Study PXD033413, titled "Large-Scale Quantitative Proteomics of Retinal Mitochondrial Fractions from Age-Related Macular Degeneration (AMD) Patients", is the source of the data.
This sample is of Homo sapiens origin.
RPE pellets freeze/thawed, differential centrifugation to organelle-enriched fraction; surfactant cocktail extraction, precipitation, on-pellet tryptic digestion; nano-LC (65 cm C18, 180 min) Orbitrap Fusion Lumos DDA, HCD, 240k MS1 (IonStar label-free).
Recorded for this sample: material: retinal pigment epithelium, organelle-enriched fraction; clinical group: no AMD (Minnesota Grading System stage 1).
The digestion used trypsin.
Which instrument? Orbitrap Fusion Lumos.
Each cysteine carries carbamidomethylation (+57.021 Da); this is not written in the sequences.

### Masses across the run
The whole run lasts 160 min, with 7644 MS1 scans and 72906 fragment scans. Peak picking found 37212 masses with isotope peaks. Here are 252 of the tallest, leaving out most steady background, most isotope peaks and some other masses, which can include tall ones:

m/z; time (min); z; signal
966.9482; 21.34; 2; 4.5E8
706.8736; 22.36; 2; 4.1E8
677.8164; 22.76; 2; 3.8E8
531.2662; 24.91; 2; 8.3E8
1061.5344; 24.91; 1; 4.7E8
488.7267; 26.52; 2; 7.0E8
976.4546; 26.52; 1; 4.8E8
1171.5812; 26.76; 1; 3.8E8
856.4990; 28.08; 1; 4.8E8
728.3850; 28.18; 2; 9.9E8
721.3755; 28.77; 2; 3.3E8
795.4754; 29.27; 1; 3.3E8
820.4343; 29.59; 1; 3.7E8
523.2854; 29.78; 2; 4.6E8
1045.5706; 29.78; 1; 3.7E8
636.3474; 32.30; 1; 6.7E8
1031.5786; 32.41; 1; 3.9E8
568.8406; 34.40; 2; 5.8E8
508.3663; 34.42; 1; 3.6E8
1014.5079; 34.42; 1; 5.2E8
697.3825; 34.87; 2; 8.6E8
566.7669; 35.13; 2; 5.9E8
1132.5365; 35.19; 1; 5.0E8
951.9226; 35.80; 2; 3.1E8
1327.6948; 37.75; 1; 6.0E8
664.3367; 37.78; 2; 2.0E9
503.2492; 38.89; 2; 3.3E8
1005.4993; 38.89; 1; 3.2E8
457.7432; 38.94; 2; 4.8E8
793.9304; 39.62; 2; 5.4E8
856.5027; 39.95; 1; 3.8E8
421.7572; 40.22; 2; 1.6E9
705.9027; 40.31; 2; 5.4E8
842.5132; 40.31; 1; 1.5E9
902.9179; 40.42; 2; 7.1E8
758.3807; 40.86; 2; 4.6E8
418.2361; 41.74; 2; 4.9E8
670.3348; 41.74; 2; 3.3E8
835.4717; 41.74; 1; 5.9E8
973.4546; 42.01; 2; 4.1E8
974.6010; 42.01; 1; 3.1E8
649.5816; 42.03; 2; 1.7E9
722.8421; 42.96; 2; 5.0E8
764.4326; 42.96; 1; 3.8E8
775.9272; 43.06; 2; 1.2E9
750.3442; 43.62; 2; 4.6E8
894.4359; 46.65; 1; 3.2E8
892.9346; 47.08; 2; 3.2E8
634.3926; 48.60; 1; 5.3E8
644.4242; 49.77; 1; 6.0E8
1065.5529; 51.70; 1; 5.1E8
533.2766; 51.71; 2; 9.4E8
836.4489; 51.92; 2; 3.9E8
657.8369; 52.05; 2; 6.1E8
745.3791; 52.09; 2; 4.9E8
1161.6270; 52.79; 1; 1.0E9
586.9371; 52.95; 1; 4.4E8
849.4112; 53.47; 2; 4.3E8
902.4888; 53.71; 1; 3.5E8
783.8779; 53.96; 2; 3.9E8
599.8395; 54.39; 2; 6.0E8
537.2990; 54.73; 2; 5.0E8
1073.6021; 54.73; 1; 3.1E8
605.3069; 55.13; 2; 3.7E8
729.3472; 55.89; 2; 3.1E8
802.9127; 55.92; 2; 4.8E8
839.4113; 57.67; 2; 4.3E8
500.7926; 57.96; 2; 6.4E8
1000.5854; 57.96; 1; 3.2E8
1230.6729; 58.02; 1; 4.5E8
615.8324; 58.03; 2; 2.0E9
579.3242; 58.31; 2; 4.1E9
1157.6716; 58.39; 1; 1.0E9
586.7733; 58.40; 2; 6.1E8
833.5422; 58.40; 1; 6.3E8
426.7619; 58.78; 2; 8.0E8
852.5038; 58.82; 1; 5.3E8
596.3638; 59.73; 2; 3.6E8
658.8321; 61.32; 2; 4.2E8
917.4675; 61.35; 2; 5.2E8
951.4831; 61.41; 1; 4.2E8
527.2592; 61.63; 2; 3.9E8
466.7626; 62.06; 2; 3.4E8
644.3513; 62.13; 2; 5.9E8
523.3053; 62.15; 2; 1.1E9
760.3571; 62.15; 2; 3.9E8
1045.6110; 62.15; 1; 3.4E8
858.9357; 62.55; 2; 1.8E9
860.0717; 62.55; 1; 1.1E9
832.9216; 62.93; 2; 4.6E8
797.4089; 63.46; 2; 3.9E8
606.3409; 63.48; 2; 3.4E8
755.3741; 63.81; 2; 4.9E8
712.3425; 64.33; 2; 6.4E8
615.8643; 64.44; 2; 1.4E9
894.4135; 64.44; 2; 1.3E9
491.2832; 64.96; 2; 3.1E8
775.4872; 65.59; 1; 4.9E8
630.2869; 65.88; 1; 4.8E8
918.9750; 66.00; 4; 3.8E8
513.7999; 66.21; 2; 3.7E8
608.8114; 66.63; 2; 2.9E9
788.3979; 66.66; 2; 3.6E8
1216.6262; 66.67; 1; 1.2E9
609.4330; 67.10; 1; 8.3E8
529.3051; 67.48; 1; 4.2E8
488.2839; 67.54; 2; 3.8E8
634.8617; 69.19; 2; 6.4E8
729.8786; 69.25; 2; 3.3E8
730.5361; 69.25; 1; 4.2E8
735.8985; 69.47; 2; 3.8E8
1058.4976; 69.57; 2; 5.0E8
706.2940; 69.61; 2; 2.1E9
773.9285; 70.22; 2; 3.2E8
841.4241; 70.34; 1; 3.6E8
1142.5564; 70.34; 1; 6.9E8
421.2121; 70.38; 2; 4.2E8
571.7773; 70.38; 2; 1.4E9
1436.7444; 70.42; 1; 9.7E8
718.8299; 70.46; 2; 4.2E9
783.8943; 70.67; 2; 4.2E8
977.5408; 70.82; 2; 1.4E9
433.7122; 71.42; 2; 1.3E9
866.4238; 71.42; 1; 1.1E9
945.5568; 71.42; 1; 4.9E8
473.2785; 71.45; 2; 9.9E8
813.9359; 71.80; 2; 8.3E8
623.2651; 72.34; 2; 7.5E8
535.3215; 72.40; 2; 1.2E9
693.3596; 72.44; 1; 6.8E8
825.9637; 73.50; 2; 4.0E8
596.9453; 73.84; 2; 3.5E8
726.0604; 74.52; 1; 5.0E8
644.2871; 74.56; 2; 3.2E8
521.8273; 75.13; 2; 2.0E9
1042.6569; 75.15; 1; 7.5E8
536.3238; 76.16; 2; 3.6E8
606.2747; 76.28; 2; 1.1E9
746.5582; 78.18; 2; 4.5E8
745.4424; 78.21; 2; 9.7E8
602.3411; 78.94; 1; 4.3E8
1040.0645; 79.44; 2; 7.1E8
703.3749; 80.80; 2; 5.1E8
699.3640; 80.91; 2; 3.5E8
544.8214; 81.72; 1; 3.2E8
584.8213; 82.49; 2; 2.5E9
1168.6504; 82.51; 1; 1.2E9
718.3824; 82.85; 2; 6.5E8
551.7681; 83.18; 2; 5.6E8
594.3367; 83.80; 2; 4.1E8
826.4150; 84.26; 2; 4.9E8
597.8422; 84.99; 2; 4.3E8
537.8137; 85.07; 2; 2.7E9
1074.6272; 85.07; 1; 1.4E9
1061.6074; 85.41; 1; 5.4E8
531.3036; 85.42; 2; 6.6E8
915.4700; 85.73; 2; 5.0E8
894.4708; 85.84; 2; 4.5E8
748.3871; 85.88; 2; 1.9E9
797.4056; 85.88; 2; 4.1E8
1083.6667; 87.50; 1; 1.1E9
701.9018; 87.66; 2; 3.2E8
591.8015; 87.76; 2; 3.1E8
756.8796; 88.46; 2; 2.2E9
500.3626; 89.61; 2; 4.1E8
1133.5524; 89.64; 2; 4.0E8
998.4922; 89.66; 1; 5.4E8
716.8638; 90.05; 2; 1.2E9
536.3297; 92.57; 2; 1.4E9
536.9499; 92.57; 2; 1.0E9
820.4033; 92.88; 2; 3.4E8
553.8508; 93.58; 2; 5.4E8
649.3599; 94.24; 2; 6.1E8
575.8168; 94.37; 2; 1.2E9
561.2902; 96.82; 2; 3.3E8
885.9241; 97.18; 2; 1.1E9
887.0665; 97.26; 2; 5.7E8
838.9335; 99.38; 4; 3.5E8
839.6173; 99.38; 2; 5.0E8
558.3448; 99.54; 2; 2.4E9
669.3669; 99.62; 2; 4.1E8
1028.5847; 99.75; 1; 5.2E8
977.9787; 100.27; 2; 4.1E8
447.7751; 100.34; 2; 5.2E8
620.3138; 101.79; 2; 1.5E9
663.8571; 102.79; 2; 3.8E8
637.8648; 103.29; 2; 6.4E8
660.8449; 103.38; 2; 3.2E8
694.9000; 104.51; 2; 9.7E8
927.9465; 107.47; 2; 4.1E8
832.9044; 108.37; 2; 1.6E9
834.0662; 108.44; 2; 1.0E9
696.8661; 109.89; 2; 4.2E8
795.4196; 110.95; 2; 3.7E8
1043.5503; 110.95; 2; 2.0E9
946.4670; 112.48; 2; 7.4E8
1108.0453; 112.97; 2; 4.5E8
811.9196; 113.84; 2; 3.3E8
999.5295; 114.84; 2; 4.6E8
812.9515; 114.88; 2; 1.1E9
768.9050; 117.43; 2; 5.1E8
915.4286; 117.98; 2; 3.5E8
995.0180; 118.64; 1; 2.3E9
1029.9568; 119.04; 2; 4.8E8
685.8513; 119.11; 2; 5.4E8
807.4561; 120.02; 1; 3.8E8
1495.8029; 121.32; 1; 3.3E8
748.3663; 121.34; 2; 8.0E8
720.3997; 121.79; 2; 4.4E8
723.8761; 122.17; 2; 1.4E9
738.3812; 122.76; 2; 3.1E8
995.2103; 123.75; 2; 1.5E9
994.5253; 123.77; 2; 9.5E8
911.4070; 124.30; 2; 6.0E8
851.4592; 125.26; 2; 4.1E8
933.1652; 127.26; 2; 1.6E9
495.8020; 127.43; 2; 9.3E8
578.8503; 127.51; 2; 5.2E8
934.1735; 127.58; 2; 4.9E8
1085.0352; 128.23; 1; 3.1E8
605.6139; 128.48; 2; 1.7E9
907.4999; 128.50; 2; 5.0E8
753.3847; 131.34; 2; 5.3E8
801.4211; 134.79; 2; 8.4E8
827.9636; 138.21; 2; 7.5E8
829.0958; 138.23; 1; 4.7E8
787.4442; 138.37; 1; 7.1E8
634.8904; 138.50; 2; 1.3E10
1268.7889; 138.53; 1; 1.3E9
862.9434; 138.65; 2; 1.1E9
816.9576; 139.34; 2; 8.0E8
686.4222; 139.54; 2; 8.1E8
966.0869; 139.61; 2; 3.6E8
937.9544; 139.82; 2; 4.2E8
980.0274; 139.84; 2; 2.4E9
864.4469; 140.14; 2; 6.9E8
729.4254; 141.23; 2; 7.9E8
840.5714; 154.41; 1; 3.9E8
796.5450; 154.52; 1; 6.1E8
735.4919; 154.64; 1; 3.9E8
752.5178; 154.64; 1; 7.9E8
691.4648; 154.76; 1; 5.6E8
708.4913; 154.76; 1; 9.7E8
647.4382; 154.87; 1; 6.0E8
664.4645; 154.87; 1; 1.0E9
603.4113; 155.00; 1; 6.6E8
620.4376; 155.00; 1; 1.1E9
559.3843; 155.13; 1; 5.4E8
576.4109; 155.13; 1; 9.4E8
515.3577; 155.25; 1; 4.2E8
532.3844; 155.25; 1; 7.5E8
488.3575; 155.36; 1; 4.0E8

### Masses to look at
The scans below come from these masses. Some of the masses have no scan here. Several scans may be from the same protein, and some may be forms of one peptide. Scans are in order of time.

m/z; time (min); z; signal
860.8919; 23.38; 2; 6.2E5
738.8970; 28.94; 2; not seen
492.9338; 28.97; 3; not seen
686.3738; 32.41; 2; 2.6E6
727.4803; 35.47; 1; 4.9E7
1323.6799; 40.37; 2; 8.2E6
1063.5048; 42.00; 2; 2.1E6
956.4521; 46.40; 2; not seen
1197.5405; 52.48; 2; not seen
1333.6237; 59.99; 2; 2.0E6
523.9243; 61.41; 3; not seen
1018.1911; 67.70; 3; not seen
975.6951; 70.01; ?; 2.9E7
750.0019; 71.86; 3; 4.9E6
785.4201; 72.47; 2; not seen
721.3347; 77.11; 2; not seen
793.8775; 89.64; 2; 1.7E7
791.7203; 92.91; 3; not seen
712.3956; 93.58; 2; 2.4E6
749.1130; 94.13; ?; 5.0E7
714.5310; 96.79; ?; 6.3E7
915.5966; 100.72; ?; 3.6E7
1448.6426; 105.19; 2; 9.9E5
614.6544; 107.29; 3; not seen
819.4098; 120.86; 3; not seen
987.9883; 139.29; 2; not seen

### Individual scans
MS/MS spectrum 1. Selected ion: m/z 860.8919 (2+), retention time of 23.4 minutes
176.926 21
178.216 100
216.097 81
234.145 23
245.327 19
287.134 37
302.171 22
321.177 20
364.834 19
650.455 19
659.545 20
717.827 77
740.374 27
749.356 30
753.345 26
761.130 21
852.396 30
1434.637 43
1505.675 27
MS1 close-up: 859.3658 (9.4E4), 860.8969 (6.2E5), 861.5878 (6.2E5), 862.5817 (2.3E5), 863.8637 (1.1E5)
Interpreted peaks:
* 234.145 = y2
* 321.177 = y3
* 749.356 = y7
* 1434.637 = y13
* 717.827 = y13++
* 1505.675 = y14
* 753.345 = y14++
* 216.097 = b2
* 287.134 = b3
Top candidate: SQAPCANKDEADLSSK
Estimated probability: 90%

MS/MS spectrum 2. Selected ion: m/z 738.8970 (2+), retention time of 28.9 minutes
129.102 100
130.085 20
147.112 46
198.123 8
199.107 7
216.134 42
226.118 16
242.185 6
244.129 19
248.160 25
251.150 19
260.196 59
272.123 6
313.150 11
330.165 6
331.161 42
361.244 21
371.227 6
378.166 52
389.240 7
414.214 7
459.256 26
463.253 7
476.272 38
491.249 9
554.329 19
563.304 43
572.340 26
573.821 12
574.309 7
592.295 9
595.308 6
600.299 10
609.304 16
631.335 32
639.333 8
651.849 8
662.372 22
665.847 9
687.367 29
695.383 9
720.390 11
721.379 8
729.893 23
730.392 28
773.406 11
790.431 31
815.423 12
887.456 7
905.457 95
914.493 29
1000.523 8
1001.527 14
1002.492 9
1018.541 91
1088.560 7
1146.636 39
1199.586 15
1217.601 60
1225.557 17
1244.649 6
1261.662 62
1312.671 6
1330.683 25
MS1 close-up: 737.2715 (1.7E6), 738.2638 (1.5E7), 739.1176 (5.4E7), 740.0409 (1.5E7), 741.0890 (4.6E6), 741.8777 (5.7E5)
Interpreted peaks:
* 147.112 = y1
* 260.196 = y2
* 389.240 = y3
* 476.272 = y4
* 563.304 = y5
* 662.372 = y6
* 790.431 = y7
* 905.457 = y8
* 1018.541 = y9
* 1146.636 = y10
* 573.821 = y10++
* 1261.662 = y11
* 631.335 = y11++
* 695.383 = y12++
* 216.134 = b2
* 331.161 = b3
* 459.256 = b4
* 572.340 = b5
* 687.367 = b6
* 815.423 = b7
* 914.493 = b8
* 1001.527 = b9
* 1088.560 = b10
* 1217.601 = b11
* 609.304 = b11++
* 1330.683 = b12
* 665.847 = b12++
* 129.102 = y1-H2O
* 130.085 = y1-NH3
* 242.185 = y2-H2O
* 371.227 = y3-H2O
* 773.406 = y7-NH3
* 1000.523 = y9-H2O
* 198.123 = b2-H2O
* 199.107 = b2-NH3
* 313.150 = b3-H2O
* 554.329 = b5-H2O
* 1199.586 = b11-H2O
* 600.299 = b11-H2O++
* 1312.671 = b12-H2O
* 729.893 = prec-H2O++
* 730.392 = prec-NH3++
* 244.129 = internal KD
* 330.165 = internal SEI
Top candidate: SKDKLDQVSSEIK
Estimated probability: 99%

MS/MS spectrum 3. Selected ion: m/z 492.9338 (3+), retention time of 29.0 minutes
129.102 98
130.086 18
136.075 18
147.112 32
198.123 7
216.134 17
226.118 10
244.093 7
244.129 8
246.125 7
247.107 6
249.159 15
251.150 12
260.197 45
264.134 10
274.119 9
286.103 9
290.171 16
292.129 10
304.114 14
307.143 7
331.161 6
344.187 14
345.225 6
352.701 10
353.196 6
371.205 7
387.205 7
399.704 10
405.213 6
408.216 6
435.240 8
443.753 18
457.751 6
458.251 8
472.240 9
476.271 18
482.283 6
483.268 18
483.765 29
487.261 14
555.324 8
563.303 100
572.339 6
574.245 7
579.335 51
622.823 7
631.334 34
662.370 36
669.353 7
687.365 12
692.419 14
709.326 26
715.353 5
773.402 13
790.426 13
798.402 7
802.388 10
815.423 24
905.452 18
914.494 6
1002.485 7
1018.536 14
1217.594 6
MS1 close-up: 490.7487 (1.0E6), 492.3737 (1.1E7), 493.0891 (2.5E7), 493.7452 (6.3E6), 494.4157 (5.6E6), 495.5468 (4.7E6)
Same neutral mass as scan 2, in a different charge state and at about the same time. Recurring here: that scan's y2, y4, y5, y6, y7, y8, y9 and y11++.
Interpreted peaks:
* 147.112 = y1
* 260.197 = y2
* 476.271 = y4
* 563.303 = y5
* 662.370 = y6
* 790.426 = y7
* 905.452 = y8
* 1018.536 = y9
* 631.334 = y11++
* 216.134 = b2
* 331.161 = b3
* 572.339 = b5
* 687.365 = b6
* 344.187 = b6++
* 815.423 = b7
* 408.216 = b7++
* 914.494 = b8
* 457.751 = b8++
* 1217.594 = b11
* 129.102 = y1-H2O
* 130.086 = y1-NH3
* 773.402 = y7-NH3
* 387.205 = y7-NH3++
* 622.823 = y11-NH3++
* 198.123 = b2-H2O
* 669.353 = b6-H2O
* 798.402 = b7-NH3
* 399.704 = b7-NH3++
* 487.261 = prec-NH3+++
* 244.093 = internal DQ
* 244.129 = internal KD
* 286.103 = internal SSE-H2O
* 304.114 = internal SSE
* 472.240 = internal DKLD
Top candidate: SKDKLDQVSSEIK
Estimated probability: 99%
Likely also present: QYLPHVAR, 2+, precursor 492.27. Ions: b2 292.129, y3 345.225, b3 405.213, y4 482.283, y5 579.335, y6 692.419

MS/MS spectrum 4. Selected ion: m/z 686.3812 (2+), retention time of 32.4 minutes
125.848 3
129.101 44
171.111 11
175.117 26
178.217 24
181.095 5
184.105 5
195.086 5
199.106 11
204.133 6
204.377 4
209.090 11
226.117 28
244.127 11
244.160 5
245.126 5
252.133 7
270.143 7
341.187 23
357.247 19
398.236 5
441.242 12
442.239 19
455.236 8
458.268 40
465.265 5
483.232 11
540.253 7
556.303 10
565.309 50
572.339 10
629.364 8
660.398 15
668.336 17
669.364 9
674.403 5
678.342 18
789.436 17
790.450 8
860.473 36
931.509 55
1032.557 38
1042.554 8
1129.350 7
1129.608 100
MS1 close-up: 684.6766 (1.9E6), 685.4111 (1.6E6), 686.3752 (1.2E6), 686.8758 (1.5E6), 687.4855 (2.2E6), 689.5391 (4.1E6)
Interpreted peaks:
* 175.117 = y1
* 931.509 = y8
* 1032.557 = y9
* 1129.608 = y10
* 565.309 = y10++
* 441.242 = b4
* 556.303 = y10-H2O++
* 226.117 = b2-NH3
* 171.111 = internal PT-CO
* 181.095 = internal PT-H2O
* 199.106 = internal PT
Top candidate: KNPTEIDALSKR
Estimated probability: 50%
Competing matches: KNTPEIDALSKR, 25%
Two adjacent residues could be the other way round.

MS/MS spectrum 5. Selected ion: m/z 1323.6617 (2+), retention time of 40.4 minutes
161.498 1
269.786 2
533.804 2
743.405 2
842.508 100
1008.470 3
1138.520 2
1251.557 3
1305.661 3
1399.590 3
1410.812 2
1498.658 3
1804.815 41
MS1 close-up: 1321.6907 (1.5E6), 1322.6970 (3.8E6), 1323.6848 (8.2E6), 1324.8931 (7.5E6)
Interpreted peaks:
* 842.508 = y8
* 1804.815 = b16
Top candidate: AFEKLHCPEAGFSTQTVAAVGNRR
Estimated probability: 60%

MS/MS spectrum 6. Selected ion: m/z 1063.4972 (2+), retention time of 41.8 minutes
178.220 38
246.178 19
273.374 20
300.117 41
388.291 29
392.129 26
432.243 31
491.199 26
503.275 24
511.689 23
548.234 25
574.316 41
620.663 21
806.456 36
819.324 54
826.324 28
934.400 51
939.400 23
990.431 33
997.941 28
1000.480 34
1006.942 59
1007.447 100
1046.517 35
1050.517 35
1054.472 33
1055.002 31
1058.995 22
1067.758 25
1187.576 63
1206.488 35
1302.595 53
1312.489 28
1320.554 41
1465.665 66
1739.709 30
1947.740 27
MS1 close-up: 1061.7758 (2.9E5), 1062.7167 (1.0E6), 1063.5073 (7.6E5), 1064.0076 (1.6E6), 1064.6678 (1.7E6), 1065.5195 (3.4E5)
Interpreted peaks:
* 388.291 = y3
* 806.456 = y7
* 1050.517 = y9
* 1187.576 = y10
* 1302.595 = y11
* 1465.665 = y12
* 1006.942 = y17++
* 939.400 = b8
* 1320.554 = b11
* 990.431 = b17++
* 997.941 = y17-H2O++
* 1054.472 = prec-H2O++
* 300.117 = internal PSD
* 1007.447 = y17++ M+1
Top candidate: IPSDTFYDHEDTTTDKLK
Estimated probability: 90%

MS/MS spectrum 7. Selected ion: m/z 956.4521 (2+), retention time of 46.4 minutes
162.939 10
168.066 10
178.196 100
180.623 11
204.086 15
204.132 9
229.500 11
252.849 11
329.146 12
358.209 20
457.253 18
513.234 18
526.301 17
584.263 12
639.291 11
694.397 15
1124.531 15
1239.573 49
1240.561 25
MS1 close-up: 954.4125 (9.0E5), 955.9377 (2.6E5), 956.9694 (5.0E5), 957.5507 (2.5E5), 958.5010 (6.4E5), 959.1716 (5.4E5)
Interpreted peaks: -
Top candidate: none found

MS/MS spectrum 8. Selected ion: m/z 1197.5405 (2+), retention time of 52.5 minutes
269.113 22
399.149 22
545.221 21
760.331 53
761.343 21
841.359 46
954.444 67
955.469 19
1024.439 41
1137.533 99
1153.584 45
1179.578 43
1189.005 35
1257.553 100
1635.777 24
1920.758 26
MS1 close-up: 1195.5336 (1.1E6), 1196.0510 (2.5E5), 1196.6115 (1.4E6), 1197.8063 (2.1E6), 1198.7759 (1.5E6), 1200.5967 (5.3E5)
Interpreted peaks:
* 1257.553 = y11
* 1024.439 = b9
* 1137.533 = b10
Top candidate: LQNGDLDHMIPQHCSSELDGK
Estimated probability: 60%

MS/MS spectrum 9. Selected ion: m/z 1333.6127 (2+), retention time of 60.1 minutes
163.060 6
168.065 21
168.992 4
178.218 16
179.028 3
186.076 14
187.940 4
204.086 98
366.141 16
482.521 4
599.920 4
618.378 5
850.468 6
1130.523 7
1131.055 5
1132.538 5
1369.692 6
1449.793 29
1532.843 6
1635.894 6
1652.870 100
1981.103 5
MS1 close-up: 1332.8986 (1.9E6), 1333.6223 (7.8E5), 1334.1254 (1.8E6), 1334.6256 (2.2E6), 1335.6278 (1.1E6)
Interpreted peaks: -
Top candidate: not identified

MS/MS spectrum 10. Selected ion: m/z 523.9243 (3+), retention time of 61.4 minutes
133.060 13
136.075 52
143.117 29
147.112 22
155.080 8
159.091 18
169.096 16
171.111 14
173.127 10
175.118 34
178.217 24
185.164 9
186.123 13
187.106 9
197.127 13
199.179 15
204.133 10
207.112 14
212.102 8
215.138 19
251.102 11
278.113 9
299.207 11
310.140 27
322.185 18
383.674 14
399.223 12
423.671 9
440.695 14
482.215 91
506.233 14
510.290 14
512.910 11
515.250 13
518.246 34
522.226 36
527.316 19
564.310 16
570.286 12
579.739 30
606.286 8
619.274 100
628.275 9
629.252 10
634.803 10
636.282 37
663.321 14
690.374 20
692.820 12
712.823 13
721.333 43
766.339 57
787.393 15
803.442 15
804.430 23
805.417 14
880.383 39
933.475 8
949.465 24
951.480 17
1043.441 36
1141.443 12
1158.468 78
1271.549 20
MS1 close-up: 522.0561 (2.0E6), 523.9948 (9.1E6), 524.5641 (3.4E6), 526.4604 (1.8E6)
Interpreted peaks:
* 175.118 = y1
* 322.185 = y2
* 482.215 = y3
* 619.274 = y4
* 310.140 = y4++
* 766.339 = y5
* 383.674 = y5++
* 880.383 = y6
* 440.695 = y6++
* 1043.441 = y7
* 522.226 = y7++
* 1158.468 = y8
* 579.739 = y8++
* 1271.549 = y9
* 636.282 = y9++
* 692.820 = y10++
* 721.333 = y11++
* 186.123 = b2
* 299.207 = b3
* 527.316 = b5
* 690.374 = b6
* 951.480 = b8
* 1141.443 = y8-NH3
* 712.823 = y11-NH3++
* 169.096 = b2-NH3
* 510.290 = b5-NH3
* 787.393 = b7-NH3
* 933.475 = b8-H2O
* 518.246 = prec-NH3+++
* 143.117 = internal GL-CO
* 171.111 = internal GL
* 278.113 = internal YN
* 399.223 = internal GLID
* 136.075 = immonium Y
Top candidate: KGLIDYNFHCFR
Estimated probability: 99%

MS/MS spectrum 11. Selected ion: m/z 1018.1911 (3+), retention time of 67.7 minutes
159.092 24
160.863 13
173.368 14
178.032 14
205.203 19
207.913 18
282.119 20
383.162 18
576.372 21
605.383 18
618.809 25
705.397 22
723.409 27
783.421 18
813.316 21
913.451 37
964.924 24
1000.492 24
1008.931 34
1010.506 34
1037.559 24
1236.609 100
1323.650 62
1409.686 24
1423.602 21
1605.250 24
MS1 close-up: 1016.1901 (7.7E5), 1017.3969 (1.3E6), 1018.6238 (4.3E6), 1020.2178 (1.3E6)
Interpreted peaks:
* 576.372 = y5
* 1010.506 = y9
* 1236.609 = y11
* 618.809 = y11++
* 1323.650 = y12
* 1037.559 = b9
* 159.092 = immonium W
Top candidate: WKPPLVQTSPPPATTQSPESTMDTSLKK
Estimated probability: 60%

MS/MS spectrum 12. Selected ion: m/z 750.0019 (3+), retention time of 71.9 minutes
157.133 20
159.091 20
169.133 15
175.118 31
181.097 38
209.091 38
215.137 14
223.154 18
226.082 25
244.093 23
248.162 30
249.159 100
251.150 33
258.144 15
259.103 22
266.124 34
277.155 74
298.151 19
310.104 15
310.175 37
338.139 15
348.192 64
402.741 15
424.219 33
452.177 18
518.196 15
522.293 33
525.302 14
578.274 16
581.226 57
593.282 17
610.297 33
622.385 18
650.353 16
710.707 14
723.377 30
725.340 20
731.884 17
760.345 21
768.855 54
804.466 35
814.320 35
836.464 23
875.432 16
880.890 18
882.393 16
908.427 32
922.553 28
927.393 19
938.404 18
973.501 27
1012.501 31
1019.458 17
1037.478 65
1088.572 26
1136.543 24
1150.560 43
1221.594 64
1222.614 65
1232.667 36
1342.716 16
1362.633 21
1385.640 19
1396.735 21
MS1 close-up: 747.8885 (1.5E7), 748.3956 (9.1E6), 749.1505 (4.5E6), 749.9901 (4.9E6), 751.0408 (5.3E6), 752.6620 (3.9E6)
Interpreted peaks:
* 310.175 = y2
* 424.219 = y3
* 610.297 = y4
* 723.377 = y5
* 836.464 = y6
* 1362.633 = y10
* 725.340 = y11++
* 768.855 = y12++
* 593.282 = y4-NH3
* 760.345 = y12-NH3++
* 880.890 = y14-H2O++
* 938.404 = y15-NH3++
* 209.091 = b2-H2O
* 338.139 = b3-H2O
* 452.177 = b4-H2O
* 581.226 = b5-H2O
* 159.091 = immonium W
Top candidate: EPENEISSDCNHLLWNYK
Estimated probability: 90%

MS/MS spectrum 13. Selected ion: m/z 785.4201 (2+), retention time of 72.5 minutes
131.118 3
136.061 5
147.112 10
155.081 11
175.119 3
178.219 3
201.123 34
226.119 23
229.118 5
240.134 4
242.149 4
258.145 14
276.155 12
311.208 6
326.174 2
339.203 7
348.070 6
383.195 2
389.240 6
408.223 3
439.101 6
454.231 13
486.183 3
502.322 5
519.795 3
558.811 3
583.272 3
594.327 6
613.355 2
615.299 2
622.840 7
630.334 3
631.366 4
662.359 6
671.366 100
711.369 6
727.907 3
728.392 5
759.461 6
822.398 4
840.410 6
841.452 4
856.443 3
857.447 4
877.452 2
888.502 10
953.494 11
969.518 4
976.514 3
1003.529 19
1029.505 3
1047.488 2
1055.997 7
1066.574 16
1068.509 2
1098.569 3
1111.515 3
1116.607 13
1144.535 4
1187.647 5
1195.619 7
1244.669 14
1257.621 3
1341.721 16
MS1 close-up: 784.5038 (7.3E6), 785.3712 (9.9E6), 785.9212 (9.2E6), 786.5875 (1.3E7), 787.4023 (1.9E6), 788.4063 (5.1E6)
Interpreted peaks:
* 147.112 = y1
* 276.155 = y2
* 389.240 = y3
* 502.322 = y4
* 631.366 = y5
* 759.461 = y6
* 888.502 = y7
* 1003.529 = y8
* 1116.607 = y9
* 558.811 = y9++
* 1187.647 = y10
* 594.327 = y10++
* 1244.669 = y11
* 622.840 = y11++
* 1341.721 = y12
* 671.366 = y12++
* 727.907 = y13++
* 229.118 = b2
* 326.174 = b3
* 383.195 = b4
* 454.231 = b5
* 1068.509 = b10
* 258.145 = y2-H2O
* 613.355 = y5-H2O
* 662.359 = y12-H2O++
* 201.123 = a2
* 155.081 = internal PG
* 226.119 = internal PGA
* 242.149 = internal GAL
* 339.203 = internal LPGA
* 583.272 = internal PGALDE
Top candidate: DLPGALDEKELIEK
Estimated probability: 99%

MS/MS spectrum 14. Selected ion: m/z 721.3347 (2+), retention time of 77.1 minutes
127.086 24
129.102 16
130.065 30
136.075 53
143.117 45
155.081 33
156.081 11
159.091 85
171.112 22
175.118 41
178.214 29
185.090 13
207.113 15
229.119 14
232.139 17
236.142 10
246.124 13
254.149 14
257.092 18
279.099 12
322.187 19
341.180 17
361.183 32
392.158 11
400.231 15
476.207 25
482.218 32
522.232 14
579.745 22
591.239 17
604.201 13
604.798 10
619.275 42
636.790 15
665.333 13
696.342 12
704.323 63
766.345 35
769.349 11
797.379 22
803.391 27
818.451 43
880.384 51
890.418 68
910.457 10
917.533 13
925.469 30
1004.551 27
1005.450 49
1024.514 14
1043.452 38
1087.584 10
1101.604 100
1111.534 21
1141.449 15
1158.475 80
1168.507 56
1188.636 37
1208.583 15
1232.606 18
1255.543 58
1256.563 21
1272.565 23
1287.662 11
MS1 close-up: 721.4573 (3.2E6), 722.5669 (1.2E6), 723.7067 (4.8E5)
Against scan 10, the neutral mass is about 128.10 Da lighter. The peaks in common include that scan's y3, y4, y5, y6, y7, y7++, y8 and y8++. Moved by the same mass: that scan's b3 to 171.112 (b2 here).
Interpreted peaks:
* 175.118 = y1
* 322.187 = y2
* 482.218 = y3
* 619.275 = y4
* 766.345 = y5
* 880.384 = y6
* 1043.452 = y7
* 522.232 = y7++
* 1158.475 = y8
* 579.745 = y8++
* 171.112 = b2
* 1141.449 = y8-NH3
* 143.117 = a2
* 136.075 = immonium Y
Top candidate: GLIDYNFHCFR
Estimated probability: 99%
Likely also present: GPVSPSVSFQPLAR, 2+, precursor 721.39. Ions: b2 155.081, b3 254.149, b4 341.180, y7 818.451, y9 1004.551, y10 1101.604, y11 1188.636

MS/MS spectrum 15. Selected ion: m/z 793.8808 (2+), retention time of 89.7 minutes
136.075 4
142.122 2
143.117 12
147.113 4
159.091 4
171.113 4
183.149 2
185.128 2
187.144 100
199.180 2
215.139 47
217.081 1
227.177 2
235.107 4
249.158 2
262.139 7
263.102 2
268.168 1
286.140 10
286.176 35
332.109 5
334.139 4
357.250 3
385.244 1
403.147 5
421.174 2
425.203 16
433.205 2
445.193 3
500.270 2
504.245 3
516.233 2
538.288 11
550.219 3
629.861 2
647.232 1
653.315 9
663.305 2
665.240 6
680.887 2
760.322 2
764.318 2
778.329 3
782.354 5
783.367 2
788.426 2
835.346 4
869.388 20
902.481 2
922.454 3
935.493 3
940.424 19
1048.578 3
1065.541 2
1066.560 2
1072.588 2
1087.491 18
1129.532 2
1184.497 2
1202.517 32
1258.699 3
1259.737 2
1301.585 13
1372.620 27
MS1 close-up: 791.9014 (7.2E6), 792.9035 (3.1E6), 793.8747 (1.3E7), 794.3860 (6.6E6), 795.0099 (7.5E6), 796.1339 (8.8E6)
Interpreted peaks:
* 147.113 = y1
* 262.139 = y2
* 425.203 = y3
* 538.288 = y4
* 653.315 = y5
* 782.354 = y6
* 869.388 = y7
* 940.424 = y8
* 1087.491 = y9
* 1202.517 = y10
* 1301.585 = y11
* 1372.620 = y12
* 215.139 = b2
* 286.176 = b3
* 385.244 = b4
* 500.270 = b5
* 1184.497 = y10-H2O
* 268.168 = b3-H2O
* 187.144 = a2
* 357.250 = a4
* 143.117 = internal AV-CO
* 171.113 = internal AV
* 185.128 = internal IA
* 217.081 = internal SE
* 235.107 = internal DF-CO
* 263.102 = internal DF
* 286.140 = internal AVD
* 332.109 = internal SED
* 334.139 = internal DFA
* 403.147 = internal ASED
* 421.174 = internal DFAS
* 433.205 = internal AVDF
* 445.193 = internal SEDI
* 136.075 = immonium Y
Top candidate: TIAVDFASEDIYDK
Estimated probability: 99%

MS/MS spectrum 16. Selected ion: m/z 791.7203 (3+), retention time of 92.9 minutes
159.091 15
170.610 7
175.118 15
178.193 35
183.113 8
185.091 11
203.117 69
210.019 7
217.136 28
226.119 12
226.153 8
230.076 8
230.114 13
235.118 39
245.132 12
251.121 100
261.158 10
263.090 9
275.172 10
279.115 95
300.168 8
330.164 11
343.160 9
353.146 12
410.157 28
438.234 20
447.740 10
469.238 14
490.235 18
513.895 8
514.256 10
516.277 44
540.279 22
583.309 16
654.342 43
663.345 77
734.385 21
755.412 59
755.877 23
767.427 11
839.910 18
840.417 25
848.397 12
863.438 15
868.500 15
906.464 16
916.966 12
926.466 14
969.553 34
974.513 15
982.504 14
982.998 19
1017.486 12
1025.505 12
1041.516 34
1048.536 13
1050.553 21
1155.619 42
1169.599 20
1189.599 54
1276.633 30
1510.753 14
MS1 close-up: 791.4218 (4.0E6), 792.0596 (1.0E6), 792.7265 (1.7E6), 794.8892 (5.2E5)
Interpreted peaks:
* 275.172 = y2
* 438.234 = y3
* 663.345 = y5
* 734.385 = y6
* 906.464 = y8
* 1189.599 = y10
* 1276.633 = y11
* 1510.753 = y13
* 755.877 = y13++
* 839.910 = y15++
* 982.504 = y18++
* 279.115 = b2
* 410.157 = b3
* 916.966 = y17-H2O++
* 251.121 = a2
* 159.091 = immonium W
* 840.417 = y15++ M+1
* 982.998 = y18++ M+1
Top candidate: FMMIATPAPHSPWTAAPQYQK
Estimated probability: 99%

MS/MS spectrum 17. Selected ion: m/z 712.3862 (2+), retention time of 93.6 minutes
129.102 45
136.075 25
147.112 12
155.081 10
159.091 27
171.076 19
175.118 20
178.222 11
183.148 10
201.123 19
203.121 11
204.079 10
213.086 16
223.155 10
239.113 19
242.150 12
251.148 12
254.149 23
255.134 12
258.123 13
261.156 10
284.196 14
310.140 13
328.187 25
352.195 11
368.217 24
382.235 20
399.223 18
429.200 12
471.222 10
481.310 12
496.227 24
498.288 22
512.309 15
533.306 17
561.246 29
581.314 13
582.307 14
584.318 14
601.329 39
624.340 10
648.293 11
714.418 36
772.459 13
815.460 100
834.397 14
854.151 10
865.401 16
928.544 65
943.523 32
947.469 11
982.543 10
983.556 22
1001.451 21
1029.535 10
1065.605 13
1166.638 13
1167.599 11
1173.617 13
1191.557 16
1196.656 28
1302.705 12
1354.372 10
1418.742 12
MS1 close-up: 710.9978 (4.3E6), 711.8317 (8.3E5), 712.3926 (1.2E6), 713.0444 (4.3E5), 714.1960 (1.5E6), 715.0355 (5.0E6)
Interpreted peaks:
* 175.118 = y1
* 601.329 = y5
* 714.418 = y6
* 815.460 = y7
* 928.544 = y8
* 1065.605 = y9
* 533.306 = y9++
* 1166.638 = y10
* 258.123 = b2
* 496.227 = b4
* 399.223 = y7-H2O++
* 352.195 = internal THI
* 159.091 = immonium W
Top candidate: AWTHITIPESLR
Estimated probability: 99%

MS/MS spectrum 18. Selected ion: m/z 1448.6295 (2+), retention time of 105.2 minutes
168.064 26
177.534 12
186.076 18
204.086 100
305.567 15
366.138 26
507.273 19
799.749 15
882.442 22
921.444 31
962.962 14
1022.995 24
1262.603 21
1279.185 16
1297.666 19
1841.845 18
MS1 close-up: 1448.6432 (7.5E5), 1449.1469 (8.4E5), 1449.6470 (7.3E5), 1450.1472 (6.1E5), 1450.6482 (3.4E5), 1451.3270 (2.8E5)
Interpreted peaks:
* 507.273 = y4
* 882.442 = y7
* 1297.666 = y11
* 168.064 = HexNAc-2H2O
* 186.076 = HexNAc-H2O
* 204.086 = HexNAc
* 366.138 = HexHexNAc
* 921.444 = Y0++
* 1022.995 = Y1++
Top candidate: TPMTN(HexNAc2Hex4)SSIQFLDNAFR
Estimated probability: 90%

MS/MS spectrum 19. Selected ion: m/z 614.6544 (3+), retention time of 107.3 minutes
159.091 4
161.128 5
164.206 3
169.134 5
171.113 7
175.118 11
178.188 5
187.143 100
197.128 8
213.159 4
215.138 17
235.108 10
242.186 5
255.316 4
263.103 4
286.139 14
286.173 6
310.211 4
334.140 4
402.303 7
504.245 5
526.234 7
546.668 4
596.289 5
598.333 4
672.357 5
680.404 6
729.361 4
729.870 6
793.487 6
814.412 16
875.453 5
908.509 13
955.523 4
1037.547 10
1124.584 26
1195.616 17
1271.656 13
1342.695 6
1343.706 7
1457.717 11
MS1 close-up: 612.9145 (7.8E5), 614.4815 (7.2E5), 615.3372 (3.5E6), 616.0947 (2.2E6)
Relative to scan 15, this peptide measures about 255.19 Da heavier. Recurring here: scan 15's b2 and b3. Shifted by that mass: scan 15's y1 to 402.303 (y3 here), y3 to 680.404 (y5 here), y4 to 793.487 (y6 here), y5 to 908.509 (y7 here), y6 to 1037.547 (y8 here).
Interpreted peaks:
* 402.303 = y3
* 680.404 = y5
* 793.487 = y6
* 908.509 = y7
* 1037.547 = y8
* 1124.584 = y9
* 1195.616 = y10
* 1342.695 = y11
* 1457.717 = y12
* 729.361 = y12++
* 814.412 = y14++
* 215.138 = b2
* 286.173 = b3
* 242.186 = y2-H2O
* 197.128 = b2-H2O
* 187.143 = a2
* 171.113 = internal AV
* 235.108 = internal DF-CO
* 263.103 = internal DF
* 286.139 = internal AVD
* 334.140 = internal DFA
* 1343.706 = y11 M+1
Top candidate: TIAVDFASEDIYDK(me)IK
Estimated probability: 55%
Competing matches: TIAVDFASEDIYDKIK(me), 25%; TIAVDFASEDIYD(me)KIK, 10%
The site of the modification is ambiguous.

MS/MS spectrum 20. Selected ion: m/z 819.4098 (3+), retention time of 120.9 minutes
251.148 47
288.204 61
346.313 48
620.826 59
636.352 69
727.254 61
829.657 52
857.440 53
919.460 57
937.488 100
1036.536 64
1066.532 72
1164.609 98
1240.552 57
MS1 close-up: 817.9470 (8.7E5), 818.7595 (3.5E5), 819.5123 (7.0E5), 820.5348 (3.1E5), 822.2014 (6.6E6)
Interpreted peaks:
* 636.352 = y5
* 937.488 = y8
* 1036.536 = y9
* 1164.609 = y10
* 919.460 = y8-H2O
Top candidate: GAGSLELYLDCIQVDSVHNLPR
Estimated probability: 60%

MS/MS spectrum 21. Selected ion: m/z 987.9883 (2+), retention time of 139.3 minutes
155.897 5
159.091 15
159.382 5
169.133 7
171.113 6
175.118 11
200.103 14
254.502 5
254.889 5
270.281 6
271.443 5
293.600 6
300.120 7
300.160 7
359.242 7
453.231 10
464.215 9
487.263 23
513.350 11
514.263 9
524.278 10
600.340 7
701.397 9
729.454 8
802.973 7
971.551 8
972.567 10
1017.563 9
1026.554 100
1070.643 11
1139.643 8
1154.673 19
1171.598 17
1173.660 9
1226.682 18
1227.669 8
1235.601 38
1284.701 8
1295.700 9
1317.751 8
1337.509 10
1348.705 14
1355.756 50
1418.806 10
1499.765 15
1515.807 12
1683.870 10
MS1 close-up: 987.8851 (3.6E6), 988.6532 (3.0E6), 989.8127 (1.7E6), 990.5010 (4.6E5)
Interpreted peaks:
* 175.118 = y1
* 359.242 = y3
* 729.454 = y6
* 971.551 = y8
* 1070.643 = y9
* 1355.756 = y12
* 1515.807 = y13
* 171.113 = b2
* 300.160 = b3
* 1139.643 = y10-H2O
* 159.091 = immonium W
Top candidate: AVECCPTSVELWLALAR
Estimated probability: 99%

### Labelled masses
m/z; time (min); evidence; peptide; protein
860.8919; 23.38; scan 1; SQAPCANKDEADLSSK; TMEM209
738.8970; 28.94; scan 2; SKDKLDQVSSEIK; HSD17B12
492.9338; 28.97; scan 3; SKDKLDQVSSEIK; HSD17B12
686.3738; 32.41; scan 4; KNPTEIDALSKR (only a guess); -
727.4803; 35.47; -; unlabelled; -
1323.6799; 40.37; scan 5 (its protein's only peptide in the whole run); AFEKLHCPEAGFSTQTVAAVGNRR (uncertain); NEK5, if the peptide is right (rests on one peptide)
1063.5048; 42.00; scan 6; IPSDTFYDHEDTTTDKLK; DAG1
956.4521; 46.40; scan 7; unlabelled; -
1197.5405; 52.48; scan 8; LQNGDLDHMIPQHCSSELDGK (uncertain); SLC39A14, if the peptide is right
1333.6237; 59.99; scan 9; unlabelled; -
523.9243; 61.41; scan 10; KGLIDYNFHCFR; RRAGC (or a close relative)
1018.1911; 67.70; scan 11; WKPPLVQTSPPPATTQSPESTMDTSLKK (uncertain); CNKSR3 (or a close relative), if the peptide is right
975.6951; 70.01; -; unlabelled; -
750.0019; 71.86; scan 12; EPENEISSDCNHLLWNYK; GLG1
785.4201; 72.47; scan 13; DLPGALDEKELIEK; ARL8A
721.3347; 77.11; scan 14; GLIDYNFHCFR; RRAGC (or a close relative)
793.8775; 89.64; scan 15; TIAVDFASEDIYDK; HSD17B12
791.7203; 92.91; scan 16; FMMIATPAPHSPWTAAPQYQK; GNS
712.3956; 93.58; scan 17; AWTHITIPESLR; TOLLIP
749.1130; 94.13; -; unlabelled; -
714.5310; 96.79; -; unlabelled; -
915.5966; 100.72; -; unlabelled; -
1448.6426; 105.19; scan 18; TPMTN(HexNAc2Hex4)SSIQFLDNAFR; GNS
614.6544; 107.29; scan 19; TIAVDFASEDIYDK(me)IK (site uncertain); HSD17B12
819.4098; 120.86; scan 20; GAGSLELYLDCIQVDSVHNLPR (uncertain); THBS4, if the peptide is right
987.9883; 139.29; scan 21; AVECCPTSVELWLALAR; PRPF6

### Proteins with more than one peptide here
- Scans 2, 3, 15 and 19: 3 peptides of Very-long-chain 3-oxoacyl-CoA reductase (HSD17B12, Q53GQ0). These scans cover residues 83-95 and 104-119 of its 312 residues.
- Scans 10 and 14: 2 peptides of Ras-related GTP-binding protein C (RRAGC, Q9HB90). These scans cover residues 349-360 of its 399 residues. Each could also come from a close relative.
- Scans 16 and 18: 2 peptides of N-acetylglucosamine-6-sulfatase (GNS, P15586). These scans cover residues 226-246 and 275-290 of its 552 residues.